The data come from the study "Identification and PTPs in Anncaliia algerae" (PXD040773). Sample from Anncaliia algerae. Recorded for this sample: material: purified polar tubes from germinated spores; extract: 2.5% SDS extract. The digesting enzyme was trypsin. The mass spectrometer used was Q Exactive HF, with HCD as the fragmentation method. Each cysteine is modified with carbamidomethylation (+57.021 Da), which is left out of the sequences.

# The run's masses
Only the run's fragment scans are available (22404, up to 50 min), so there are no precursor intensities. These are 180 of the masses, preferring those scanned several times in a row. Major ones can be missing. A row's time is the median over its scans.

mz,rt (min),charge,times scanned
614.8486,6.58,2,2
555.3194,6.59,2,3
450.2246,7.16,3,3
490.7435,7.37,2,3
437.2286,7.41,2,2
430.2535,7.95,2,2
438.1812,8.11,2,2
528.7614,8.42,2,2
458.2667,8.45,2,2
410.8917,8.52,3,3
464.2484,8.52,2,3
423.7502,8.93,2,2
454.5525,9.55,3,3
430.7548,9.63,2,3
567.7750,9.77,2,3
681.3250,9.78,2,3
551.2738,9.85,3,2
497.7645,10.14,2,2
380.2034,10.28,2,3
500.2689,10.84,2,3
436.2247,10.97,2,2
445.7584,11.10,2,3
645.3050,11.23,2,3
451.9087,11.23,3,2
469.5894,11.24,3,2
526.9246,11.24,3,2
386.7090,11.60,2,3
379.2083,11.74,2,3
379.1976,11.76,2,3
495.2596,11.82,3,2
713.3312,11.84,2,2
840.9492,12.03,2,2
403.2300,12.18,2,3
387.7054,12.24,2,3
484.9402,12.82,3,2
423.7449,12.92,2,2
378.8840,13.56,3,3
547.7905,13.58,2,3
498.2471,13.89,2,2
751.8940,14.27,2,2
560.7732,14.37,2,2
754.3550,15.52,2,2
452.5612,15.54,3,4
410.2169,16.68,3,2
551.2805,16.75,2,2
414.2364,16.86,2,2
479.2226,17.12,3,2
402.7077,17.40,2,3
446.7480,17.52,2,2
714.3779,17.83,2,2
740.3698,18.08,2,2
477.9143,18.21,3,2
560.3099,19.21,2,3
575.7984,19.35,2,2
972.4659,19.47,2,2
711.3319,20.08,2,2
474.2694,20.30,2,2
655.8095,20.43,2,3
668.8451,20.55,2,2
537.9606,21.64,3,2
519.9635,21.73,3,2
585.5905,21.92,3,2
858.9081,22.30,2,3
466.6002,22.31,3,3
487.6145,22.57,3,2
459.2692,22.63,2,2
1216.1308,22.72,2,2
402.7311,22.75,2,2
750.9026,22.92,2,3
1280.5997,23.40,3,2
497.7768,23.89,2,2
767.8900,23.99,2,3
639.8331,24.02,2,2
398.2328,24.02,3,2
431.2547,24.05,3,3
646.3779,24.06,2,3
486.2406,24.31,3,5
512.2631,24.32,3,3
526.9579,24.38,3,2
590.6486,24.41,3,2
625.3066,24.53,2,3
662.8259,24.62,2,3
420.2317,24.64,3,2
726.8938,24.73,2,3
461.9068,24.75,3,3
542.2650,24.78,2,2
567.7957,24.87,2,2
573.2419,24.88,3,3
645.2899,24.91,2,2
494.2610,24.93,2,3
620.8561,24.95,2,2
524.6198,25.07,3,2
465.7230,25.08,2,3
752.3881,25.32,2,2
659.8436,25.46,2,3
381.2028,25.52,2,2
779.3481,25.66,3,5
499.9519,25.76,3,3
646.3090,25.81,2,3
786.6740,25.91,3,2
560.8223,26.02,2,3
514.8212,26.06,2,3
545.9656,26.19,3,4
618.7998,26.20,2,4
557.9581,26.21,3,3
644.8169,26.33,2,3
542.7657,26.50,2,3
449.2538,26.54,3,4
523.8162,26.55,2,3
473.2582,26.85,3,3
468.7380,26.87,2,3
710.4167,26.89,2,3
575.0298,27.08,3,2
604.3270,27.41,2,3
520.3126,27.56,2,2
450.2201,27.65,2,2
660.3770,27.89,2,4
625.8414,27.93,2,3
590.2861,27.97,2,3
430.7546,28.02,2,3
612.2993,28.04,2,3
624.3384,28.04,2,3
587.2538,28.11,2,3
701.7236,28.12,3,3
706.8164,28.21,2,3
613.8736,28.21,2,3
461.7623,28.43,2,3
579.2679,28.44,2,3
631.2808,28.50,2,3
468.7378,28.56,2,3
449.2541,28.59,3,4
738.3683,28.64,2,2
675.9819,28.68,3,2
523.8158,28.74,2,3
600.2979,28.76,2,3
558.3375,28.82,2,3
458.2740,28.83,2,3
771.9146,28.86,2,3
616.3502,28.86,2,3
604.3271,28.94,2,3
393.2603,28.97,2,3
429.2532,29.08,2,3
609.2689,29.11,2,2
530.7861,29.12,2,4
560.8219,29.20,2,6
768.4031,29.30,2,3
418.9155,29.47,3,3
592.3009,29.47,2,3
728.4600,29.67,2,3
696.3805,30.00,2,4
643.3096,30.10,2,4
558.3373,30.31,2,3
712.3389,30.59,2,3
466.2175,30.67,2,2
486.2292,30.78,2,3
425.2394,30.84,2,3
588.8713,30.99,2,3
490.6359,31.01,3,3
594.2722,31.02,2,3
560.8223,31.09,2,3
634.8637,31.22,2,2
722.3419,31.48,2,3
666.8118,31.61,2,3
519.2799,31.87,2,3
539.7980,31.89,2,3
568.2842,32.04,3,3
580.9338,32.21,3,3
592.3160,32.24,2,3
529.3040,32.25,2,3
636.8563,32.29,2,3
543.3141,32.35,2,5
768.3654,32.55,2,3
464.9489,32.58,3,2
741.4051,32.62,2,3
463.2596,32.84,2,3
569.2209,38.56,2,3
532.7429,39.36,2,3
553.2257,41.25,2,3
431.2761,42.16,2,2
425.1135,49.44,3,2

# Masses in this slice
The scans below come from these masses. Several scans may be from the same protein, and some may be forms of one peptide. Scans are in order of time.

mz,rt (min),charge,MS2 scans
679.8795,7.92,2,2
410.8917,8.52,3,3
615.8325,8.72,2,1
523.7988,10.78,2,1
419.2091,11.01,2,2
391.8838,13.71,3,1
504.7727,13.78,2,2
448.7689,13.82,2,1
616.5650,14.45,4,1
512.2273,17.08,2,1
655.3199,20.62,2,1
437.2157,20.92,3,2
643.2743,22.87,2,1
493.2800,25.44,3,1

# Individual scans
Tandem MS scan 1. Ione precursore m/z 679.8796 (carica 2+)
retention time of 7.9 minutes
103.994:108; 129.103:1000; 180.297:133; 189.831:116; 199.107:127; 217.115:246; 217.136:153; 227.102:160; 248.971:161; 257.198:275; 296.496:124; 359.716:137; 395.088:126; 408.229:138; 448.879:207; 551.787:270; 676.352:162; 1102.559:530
Likeliest peptide: KKPEVTPTETTK [0.60]; alternatively none of these [0.40]
Source protein: Polar tube protein 2 (H312_03393, A0A059EWU7), if the peptide is right
Marked peaks:
129.10: y1-18
257.20: b2
551.79: y10^2
676.35: y6
1102.56: y10

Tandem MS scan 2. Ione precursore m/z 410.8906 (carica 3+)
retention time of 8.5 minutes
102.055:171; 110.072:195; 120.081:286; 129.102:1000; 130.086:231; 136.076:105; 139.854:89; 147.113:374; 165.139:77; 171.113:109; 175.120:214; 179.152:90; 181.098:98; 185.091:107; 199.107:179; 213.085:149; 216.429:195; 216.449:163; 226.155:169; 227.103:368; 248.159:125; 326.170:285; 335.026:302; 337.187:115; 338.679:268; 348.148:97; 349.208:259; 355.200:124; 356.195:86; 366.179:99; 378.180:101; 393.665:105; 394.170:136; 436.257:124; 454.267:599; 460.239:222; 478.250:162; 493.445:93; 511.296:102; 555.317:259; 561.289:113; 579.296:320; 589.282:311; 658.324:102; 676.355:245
Likeliest peptide: KPEVTPTETTK [0.99]
Source protein: Polar tube protein 2 (H312_03393, A0A059EWU7)
Marked peaks:
102.06: immonium E
129.10: y1-18
130.09: y1-17
147.11: y1
171.11: internal TP-28
181.10: internal TP-18
199.11: internal TP
226.16: b2
227.10: internal PE
248.16: y2
326.17: internal PEV
337.19: b3-18
338.68: y6^2
349.21: y3
355.20: b3
436.26: b4-18
454.27: b4
460.24: y4-18
478.25: y4
555.32: b5
561.29: y5-18
579.30: y5
676.36: y6

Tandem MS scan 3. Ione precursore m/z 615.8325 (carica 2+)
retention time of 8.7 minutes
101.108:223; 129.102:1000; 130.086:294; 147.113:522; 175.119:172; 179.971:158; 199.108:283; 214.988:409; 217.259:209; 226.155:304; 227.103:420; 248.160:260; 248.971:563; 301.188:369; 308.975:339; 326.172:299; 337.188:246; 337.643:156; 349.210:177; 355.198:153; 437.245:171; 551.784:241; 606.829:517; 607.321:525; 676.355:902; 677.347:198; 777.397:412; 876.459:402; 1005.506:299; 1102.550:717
The same neutral mass as scan 2, at another charge and at about the same time. The peaks in common include scan 2's b2, b3, y1, y2, y3 and y6.
Likeliest peptide: KPEVTPTETTK [0.99]
Source protein: Polar tube protein 2 (H312_03393, A0A059EWU7)
Marked peaks:
101.11: a1
129.10: y1-18
130.09: y1-17
147.11: y1
199.11: internal TP
226.16: b2
227.10: internal PE
248.16: y2
326.17: internal PEV
337.19: b3-18
349.21: y3
355.20: b3
551.78: y10^2
606.83: parent-18^2
607.32: parent-17^2
676.36: y6
777.40: y7
876.46: y8
1005.51: y9
1102.55: y10

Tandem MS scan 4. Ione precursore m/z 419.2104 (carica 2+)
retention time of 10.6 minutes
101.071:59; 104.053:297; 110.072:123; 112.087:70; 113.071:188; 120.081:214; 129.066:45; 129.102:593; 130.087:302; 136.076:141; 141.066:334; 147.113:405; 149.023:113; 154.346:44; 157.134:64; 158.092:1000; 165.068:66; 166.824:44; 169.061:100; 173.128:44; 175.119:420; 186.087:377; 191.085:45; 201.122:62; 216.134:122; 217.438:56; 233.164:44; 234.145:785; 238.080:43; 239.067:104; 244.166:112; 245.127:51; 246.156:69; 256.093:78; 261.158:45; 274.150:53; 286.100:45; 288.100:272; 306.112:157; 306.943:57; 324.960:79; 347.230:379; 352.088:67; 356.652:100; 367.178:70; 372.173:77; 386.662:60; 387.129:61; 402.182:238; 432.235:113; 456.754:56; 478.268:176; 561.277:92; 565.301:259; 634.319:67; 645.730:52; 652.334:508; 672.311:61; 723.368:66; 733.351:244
Likeliest peptide: NASSMLSK [0.99]
Source protein: Uncharacterized protein (H312_02261, A0A059F030)
Marked peaks:
104.05: immonium M
129.10: y1-18
130.09: y1-17
147.11: y1
158.09: a2
169.06: b2-17
173.13: internal LS-28
186.09: b2
201.12: internal LS
216.13: y2-18
234.15: y2
245.13: a3
256.09: b3-17
274.15: y5-18^2
288.10: internal SSM-18
306.11: internal SSM
347.23: y3
478.27: y4
565.30: y5
634.32: y6-18
652.33: y6
723.37: y7

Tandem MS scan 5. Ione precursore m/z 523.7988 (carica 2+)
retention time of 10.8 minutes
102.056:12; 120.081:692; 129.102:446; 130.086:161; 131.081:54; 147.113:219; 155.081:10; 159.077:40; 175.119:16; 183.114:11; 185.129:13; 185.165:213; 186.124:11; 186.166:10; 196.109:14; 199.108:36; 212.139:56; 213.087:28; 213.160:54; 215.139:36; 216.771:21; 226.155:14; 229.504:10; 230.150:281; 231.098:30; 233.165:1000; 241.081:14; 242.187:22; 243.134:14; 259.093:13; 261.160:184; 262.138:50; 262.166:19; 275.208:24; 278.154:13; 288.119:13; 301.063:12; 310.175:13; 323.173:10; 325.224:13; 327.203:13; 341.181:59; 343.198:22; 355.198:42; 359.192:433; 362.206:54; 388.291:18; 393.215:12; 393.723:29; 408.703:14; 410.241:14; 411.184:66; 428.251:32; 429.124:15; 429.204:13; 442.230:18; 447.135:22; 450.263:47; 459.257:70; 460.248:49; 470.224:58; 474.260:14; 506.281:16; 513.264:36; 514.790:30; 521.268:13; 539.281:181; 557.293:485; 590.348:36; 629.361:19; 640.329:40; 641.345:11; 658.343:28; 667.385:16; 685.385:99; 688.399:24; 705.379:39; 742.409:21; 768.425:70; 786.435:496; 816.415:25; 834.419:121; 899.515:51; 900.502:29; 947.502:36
Likeliest peptide: FITKPTPDK [0.99]
Source protein: Polar tube protein 2 (H312_03393, A0A059EWU7)
Marked peaks:
120.08: immonium F
129.10: y1-18
130.09: y1-17
147.11: y1
199.11: internal PT
212.14: internal TK-18
213.09: internal PD
215.14: internal IT
226.16: internal KP
230.15: internal TK
233.17: a2
261.16: b2
262.14: y2
327.20: internal TKP
341.18: y3-18
343.20: y6^2
359.19: y3
362.21: b3
393.72: y7^2
411.18: internal PTPD
428.25: internal TKPT
442.23: y4-18
450.26: y8^2
460.25: y4
514.79: parent-18^2
539.28: y5-18
557.29: y5
667.39: y6-18
685.39: y6
688.40: b6
768.43: b7-17
786.44: y7
899.52: y8

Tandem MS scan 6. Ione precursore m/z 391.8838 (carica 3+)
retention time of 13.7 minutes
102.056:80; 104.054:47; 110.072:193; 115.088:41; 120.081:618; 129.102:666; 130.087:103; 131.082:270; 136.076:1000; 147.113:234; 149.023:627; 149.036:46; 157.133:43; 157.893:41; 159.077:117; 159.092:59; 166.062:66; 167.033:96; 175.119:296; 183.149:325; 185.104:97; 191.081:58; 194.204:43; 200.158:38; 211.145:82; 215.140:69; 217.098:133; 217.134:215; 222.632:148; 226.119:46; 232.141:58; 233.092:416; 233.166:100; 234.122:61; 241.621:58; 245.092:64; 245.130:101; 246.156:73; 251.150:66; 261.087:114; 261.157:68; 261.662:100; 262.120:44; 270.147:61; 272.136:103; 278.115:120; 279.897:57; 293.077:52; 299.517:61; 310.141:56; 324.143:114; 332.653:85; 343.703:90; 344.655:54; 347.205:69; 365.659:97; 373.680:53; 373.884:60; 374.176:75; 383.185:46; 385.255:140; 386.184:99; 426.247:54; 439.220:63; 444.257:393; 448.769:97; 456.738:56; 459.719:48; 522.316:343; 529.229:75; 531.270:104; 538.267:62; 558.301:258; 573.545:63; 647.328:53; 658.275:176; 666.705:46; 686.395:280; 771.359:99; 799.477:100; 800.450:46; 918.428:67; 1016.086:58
Likeliest peptide: YNPLKNPTAR [0.99]
Source protein: Polar tube protein 2 (H312_03393, A0A059EWU7)
Marked peaks:
136.08: immonium Y
175.12: y1
222.63: y4^2
246.16: y2
261.09: b2-17
270.15: internal PTA
278.12: b2
299.52: y8^3
343.70: y6^2
347.21: y3
426.25: y4-18
444.26: y4
448.77: y8^2
558.30: y5
686.40: y6
799.48: y7

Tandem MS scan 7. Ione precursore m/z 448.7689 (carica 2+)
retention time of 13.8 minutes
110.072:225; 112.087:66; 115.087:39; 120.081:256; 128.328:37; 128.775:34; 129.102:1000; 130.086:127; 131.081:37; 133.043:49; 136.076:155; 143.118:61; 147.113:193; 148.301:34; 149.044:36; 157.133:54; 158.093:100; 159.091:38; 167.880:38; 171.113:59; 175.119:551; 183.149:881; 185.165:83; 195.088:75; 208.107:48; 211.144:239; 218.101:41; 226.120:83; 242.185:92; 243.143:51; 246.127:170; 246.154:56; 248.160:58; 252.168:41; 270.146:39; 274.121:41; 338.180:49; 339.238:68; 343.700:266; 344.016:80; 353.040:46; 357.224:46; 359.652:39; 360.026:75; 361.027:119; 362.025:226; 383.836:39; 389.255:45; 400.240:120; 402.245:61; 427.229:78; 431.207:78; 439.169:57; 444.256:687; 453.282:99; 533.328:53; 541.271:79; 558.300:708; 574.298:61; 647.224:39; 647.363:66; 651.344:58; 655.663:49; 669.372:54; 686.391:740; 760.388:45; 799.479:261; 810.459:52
Against scan 6, the neutral mass is about 277.11 Da lighter. Recurring here: scan 6's y1, y2, y4, y5, y6, y6^2 and y7.
Likeliest peptide: PLKNPTAR [0.99]
Source protein: Polar tube protein 2 (H312_03393, A0A059EWU7)
Marked peaks:
112.09: immonium R-17
158.09: y1-17
175.12: y1
183.15: a2
211.14: b2
242.19: internal LK
243.14: internal KN
246.15: y2
270.15: internal PTA
339.24: b3
343.70: y6^2
400.24: y7^2
427.23: y4-17
444.26: y4
453.28: b4
541.27: y5-17
558.30: y5
669.37: y6-17
686.39: y6
799.48: y7

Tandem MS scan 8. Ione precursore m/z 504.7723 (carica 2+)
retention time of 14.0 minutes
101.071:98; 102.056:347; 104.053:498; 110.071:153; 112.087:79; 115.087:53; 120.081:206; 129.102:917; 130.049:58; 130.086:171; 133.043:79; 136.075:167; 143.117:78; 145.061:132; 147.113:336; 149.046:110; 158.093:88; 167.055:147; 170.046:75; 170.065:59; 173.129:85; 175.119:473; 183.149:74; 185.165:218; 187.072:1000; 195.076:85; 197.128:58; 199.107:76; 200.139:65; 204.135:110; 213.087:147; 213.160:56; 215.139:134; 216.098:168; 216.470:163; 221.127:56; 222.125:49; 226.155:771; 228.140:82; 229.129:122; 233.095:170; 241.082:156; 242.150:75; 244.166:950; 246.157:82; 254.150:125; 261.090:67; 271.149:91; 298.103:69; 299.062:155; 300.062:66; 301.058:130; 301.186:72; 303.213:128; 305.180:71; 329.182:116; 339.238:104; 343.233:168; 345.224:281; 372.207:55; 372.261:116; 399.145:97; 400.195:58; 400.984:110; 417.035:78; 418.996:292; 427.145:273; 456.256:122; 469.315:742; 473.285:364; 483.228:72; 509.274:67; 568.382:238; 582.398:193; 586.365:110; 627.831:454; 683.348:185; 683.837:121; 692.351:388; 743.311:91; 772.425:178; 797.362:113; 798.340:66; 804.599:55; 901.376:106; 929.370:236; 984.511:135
Likeliest peptide: [Gln->pyro-Glu]-QEGEIPKPK [0.99]
Source protein: Polar tube protein 2 (H312_03393, A0A059EWU7)
Marked peaks:
101.07: immonium Q
102.06: immonium E
129.10: y1-18
130.09: y1-17
147.11: y1
213.09: a2
226.16: y2-18
241.08: b2
244.17: y2
298.10: b3
372.26: y3
427.15: b4
469.32: y4
582.40: y5

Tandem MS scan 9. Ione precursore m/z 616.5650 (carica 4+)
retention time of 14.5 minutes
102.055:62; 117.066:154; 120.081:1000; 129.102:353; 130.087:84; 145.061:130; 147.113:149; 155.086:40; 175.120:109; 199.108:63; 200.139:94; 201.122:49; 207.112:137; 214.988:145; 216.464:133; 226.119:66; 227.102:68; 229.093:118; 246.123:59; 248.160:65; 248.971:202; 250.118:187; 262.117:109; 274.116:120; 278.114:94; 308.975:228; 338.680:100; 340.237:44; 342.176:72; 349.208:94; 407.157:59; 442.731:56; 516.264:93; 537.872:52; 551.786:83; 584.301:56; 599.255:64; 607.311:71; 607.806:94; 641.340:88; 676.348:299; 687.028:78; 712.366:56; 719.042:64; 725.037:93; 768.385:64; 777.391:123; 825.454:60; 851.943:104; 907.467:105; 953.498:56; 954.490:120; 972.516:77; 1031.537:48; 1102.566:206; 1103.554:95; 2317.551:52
Relative to scan 3, the neutral mass is about 1232.58 Da heavier. Recurring here: that scan's y1, y2, y3, y6, y7, y10 and y10^2.
Likeliest peptide: GSFNNLQTENKKPEVTPTETTK [0.90]
Source protein: Polar tube protein 2 (H312_03393, A0A059EWU7)
Marked peaks:
102.06: immonium E
117.07: a2
120.08: immonium F
129.10: y1-18
130.09: y1-17
145.06: b2
147.11: y1
199.11: internal TP
201.12: internal VT
227.10: internal PE
229.09: internal NN
248.16: y2
262.12: internal FN
274.12: b3-18
338.68: y6^2
342.18: internal NNL
349.21: y3
551.79: y10^2
607.31: y11-17^2
676.35: y6
777.39: y7
851.94: y15^2
907.47: y16-17^2
972.52: y17^2
1102.57: y10

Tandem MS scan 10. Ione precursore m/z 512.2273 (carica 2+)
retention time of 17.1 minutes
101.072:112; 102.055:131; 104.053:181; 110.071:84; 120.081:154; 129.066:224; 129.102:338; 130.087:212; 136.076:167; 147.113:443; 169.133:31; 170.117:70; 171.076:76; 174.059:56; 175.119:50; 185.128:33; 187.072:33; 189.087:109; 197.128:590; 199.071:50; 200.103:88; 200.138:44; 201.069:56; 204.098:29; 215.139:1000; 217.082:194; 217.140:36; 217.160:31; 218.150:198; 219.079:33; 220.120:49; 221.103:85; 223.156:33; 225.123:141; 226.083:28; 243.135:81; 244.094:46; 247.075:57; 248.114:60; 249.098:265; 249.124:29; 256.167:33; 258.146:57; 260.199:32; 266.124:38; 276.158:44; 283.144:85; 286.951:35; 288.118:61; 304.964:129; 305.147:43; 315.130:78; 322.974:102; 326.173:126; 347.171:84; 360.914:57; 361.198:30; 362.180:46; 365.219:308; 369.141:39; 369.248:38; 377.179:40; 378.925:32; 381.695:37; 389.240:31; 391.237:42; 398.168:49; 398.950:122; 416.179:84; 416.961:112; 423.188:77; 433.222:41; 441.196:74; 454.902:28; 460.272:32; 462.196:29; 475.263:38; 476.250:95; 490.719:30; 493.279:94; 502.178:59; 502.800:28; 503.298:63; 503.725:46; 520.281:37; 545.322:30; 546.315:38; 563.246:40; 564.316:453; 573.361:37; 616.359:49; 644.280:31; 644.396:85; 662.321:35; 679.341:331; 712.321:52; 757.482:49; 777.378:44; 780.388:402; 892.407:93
Likeliest peptide: MDEQEMLK [0.85]; alternatively none of these [0.15]
Source protein: Uncharacterized protein (H312_02261, A0A059F030)
Marked peaks:
101.07: immonium Q
102.06: immonium E
104.05: immonium M
129.10: y1-18
130.09: y1-17
147.11: y1
219.08: a2
247.08: b2
260.20: y2
391.24: y3
520.28: y4
777.38: y6
892.41: y7

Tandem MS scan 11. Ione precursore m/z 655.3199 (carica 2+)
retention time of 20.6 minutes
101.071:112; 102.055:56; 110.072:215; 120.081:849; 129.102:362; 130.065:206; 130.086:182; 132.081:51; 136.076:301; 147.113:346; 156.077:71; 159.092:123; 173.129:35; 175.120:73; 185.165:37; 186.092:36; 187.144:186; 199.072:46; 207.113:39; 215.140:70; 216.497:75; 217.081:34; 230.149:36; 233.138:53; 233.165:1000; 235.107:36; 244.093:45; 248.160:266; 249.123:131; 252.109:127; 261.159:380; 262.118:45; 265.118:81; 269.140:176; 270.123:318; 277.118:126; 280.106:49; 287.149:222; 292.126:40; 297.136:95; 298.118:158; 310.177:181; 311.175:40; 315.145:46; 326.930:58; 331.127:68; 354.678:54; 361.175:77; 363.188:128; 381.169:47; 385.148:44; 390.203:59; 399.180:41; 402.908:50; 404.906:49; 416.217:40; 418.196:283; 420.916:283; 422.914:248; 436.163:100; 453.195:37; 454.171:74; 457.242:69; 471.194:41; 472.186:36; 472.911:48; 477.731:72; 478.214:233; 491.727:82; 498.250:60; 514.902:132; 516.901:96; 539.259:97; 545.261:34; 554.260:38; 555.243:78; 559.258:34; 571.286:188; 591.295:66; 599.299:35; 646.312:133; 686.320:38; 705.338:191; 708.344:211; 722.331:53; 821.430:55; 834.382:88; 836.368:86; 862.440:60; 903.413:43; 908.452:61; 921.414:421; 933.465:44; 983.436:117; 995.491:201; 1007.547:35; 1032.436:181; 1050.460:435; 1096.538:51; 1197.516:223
Likeliest peptide: QWSSIHNFYK [0.99]
Source protein: Uncharacterized protein (H312_02261, A0A059F030)
Marked peaks:
101.07: a1
110.07: immonium H
120.08: immonium F
129.10: y1-18
130.09: y1-17
136.08: immonium Y
147.11: y1
159.09: immonium W
287.15: a2
297.14: b2-18
298.12: b2-17
310.18: y2
315.15: b2
354.68: y5^2
361.18: b6-18^2
385.15: b3-17
418.20: b7-18^2
457.24: y3
471.19: b4-18
472.19: b4-17
491.73: b8-18^2
498.25: y8^2
554.26: y4-17
571.29: y4
591.30: y9^2
646.31: parent-18^2
708.34: y5
722.33: b6-17
821.43: y6
836.37: b7-17
908.45: y7
983.44: b8-17
995.49: y8

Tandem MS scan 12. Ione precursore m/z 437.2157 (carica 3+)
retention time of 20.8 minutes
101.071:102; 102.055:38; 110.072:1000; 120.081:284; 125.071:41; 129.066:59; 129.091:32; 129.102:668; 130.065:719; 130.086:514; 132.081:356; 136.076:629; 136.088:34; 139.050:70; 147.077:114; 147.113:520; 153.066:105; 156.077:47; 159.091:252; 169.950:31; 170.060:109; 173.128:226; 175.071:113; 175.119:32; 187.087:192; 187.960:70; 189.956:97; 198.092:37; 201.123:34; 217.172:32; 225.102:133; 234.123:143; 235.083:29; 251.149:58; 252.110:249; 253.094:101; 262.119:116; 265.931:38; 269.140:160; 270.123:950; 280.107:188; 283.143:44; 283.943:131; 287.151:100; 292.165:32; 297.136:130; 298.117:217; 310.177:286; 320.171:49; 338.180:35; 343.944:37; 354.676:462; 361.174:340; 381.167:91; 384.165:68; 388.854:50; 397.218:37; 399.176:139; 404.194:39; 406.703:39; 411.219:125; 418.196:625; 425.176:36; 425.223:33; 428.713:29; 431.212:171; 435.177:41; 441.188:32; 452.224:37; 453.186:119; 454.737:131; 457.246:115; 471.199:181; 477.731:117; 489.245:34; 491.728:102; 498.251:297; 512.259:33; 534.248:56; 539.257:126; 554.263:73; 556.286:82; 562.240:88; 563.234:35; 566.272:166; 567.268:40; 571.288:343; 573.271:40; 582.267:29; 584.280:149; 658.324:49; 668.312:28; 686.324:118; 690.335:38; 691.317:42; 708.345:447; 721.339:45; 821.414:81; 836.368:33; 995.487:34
Same neutral mass as scan 11, at another charge and at about the same time. Shared peaks include scan 11's y1, y2, y3, y4, y5, y5^2, y8 and y8^2.
Likeliest peptide: QWSSIHNFYK [0.99]
Source protein: Uncharacterized protein (H312_02261, A0A059F030)
Marked peaks:
101.07: a1
110.07: immonium H
120.08: immonium F
129.10: y1-18
130.09: y1-17
136.08: immonium Y
147.08: y2-17^2
147.11: y1
159.09: immonium W
173.13: internal SI-28
175.07: internal SS
201.12: internal SI
234.12: internal NF-28
251.15: internal IH
252.11: internal HN
262.12: internal NF
287.15: a2
292.17: y2-18
297.14: b2-18
298.12: b2-17
310.18: y2
320.17: internal SIH-18
338.18: internal SIH
354.68: y5^2
361.17: b6-18^2
384.17: b3-18
399.18: internal HNF
411.22: y6^2
418.20: b7-18^2
431.21: parent-18^3
452.22: internal SIHN
454.74: y7^2
457.25: y3
471.20: b4-18
489.25: y8-18^2
491.73: b8-18^2
498.25: y8^2
512.26: internal IHNF
554.26: y4-17
562.24: internal HNFY
571.29: y4
582.27: b9^2
584.28: b5-18
691.32: y5-17
708.35: y5
721.34: b6-18
836.37: b7-17
995.49: y8

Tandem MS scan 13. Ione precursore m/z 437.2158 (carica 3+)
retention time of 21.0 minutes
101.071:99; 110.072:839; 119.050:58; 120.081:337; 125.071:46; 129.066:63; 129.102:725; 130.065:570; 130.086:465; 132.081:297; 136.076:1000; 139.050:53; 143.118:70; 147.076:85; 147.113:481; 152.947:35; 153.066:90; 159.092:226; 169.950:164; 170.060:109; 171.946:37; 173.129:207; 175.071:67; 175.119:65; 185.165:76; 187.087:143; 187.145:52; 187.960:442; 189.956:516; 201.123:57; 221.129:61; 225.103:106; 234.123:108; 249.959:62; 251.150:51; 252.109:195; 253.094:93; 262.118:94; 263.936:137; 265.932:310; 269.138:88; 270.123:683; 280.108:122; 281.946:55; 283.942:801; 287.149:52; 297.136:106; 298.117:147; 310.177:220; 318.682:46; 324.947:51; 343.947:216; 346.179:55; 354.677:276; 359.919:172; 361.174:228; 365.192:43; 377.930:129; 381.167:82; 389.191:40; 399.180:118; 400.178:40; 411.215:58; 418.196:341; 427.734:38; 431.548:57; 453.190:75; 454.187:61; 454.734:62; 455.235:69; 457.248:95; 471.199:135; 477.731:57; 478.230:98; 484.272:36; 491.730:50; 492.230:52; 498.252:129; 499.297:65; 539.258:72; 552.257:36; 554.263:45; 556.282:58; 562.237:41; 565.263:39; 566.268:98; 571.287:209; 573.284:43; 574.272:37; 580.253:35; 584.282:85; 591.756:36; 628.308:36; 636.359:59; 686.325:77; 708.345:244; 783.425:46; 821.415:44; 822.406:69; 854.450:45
The same precursor as scan 12 and at about the same time. Shared peaks include that scan's y2, y3, y4, y5, y5^2, y6^2, y7^2 and y8^2.
Likeliest peptide: QWSSIHNFYK [0.99]
Source protein: Uncharacterized protein (H312_02261, A0A059F030)
Marked peaks:
101.07: a1
110.07: immonium H
120.08: immonium F
129.10: y1-18
130.09: y1-17
136.08: immonium Y
147.08: y2-17^2
147.11: y1
159.09: immonium W
173.13: internal SI-28
175.07: internal SS
201.12: internal SI
234.12: internal NF-28
251.15: internal IH
252.11: internal HN
262.12: internal NF
287.15: a2
297.14: b2-18
298.12: b2-17
310.18: y2
354.68: y5^2
361.17: b6-18^2
365.19: internal IHN
399.18: internal HNF
411.22: y6^2
418.20: b7-18^2
454.73: y7^2
455.24: y7^2+i
457.25: y3
471.20: b4-18
491.73: b8-18^2
492.23: b8-18^2+i
498.25: y8^2
554.26: y4-17
562.24: internal HNFY
571.29: y4
584.28: b5-18
708.35: y5

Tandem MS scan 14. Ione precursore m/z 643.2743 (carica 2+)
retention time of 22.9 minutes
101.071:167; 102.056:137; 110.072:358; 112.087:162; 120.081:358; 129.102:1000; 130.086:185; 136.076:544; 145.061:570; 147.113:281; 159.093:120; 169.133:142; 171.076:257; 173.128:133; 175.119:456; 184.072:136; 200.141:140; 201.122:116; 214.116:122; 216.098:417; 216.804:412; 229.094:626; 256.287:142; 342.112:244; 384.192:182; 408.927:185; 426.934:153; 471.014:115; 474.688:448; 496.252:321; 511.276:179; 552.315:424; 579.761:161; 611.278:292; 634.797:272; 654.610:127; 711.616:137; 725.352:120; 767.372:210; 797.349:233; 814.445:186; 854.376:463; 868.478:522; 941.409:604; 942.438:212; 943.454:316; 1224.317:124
Likeliest peptide: SGAESGWDFSSR [0.99]
Source protein: Trehalase (H312_00761, A0A059F430)
Marked peaks:
102.06: immonium E
112.09: immonium R-17
120.08: immonium F
145.06: b2
159.09: immonium W
175.12: y1
216.10: b3
496.25: y4
611.28: y5
797.35: y6
854.38: y7
941.41: y8

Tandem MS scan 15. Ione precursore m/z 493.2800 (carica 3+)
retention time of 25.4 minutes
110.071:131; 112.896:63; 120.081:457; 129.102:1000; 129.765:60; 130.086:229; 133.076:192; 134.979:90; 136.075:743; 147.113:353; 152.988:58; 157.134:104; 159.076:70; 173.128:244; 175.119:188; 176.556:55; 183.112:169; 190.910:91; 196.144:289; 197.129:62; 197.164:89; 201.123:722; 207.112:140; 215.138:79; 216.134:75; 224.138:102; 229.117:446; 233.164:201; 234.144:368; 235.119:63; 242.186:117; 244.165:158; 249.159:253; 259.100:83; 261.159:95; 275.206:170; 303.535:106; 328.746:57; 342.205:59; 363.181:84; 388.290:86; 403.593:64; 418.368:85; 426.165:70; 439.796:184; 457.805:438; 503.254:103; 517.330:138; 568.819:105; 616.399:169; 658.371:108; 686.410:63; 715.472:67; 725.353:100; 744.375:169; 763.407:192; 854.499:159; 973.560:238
Likeliest peptide: IDLYGSNVVEIKK [0.99]
Source protein: Polar tube protein 2 (H312_03393, A0A059EWU7)
Marked peaks:
129.10: y1-18
130.09: y1-17
136.08: immonium Y
147.11: y1
201.12: a2
229.12: b2
275.21: y2
342.21: b3
388.29: y3
517.33: y4
568.82: y10^2
616.40: y5
715.47: y6
973.56: y9

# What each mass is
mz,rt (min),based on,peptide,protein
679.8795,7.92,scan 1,KKPEVTPTETTK (uncertain),"Polar tube protein 2 (A0A059EWU7), if the peptide is right"
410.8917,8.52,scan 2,KPEVTPTETTK,Polar tube protein 2 (A0A059EWU7)
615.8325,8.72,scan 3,KPEVTPTETTK,Polar tube protein 2 (A0A059EWU7)
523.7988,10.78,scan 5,FITKPTPDK,Polar tube protein 2 (A0A059EWU7)
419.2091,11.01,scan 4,NASSMLSK,Uncharacterized protein (A0A059F030)
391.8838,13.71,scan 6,YNPLKNPTAR,Polar tube protein 2 (A0A059EWU7)
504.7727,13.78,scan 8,[Gln->pyro-Glu]-QEGEIPKPK,Polar tube protein 2 (A0A059EWU7)
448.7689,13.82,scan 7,PLKNPTAR,Polar tube protein 2 (A0A059EWU7)
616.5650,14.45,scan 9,GSFNNLQTENKKPEVTPTETTK,Polar tube protein 2 (A0A059EWU7)
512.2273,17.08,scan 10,MDEQEMLK,Uncharacterized protein (A0A059F030)
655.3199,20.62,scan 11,QWSSIHNFYK,Uncharacterized protein (A0A059F030)
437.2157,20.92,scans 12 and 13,QWSSIHNFYK,Uncharacterized protein (A0A059F030)
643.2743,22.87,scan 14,SGAESGWDFSSR,Trehalase (A0A059F430)
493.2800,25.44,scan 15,IDLYGSNVVEIKK,Polar tube protein 2 (A0A059EWU7)

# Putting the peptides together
- Scans 2, 3, 5, 6, 7, 8, 9 and 15: 7 peptides of Polar tube protein 2 (H312_03393, A0A059EWU7). These scans cover residues 138-146, 175-187, 212-221, 233-241 and 281-302 of its 308 residues. Scan 1 may belong here too.
- Scans 4, 10, 11, 12 and 13: 3 peptides of Uncharacterized protein (H312_02261, A0A059F030). These scans cover residues 37-44, 49-58 and 109-116 of its 178 residues.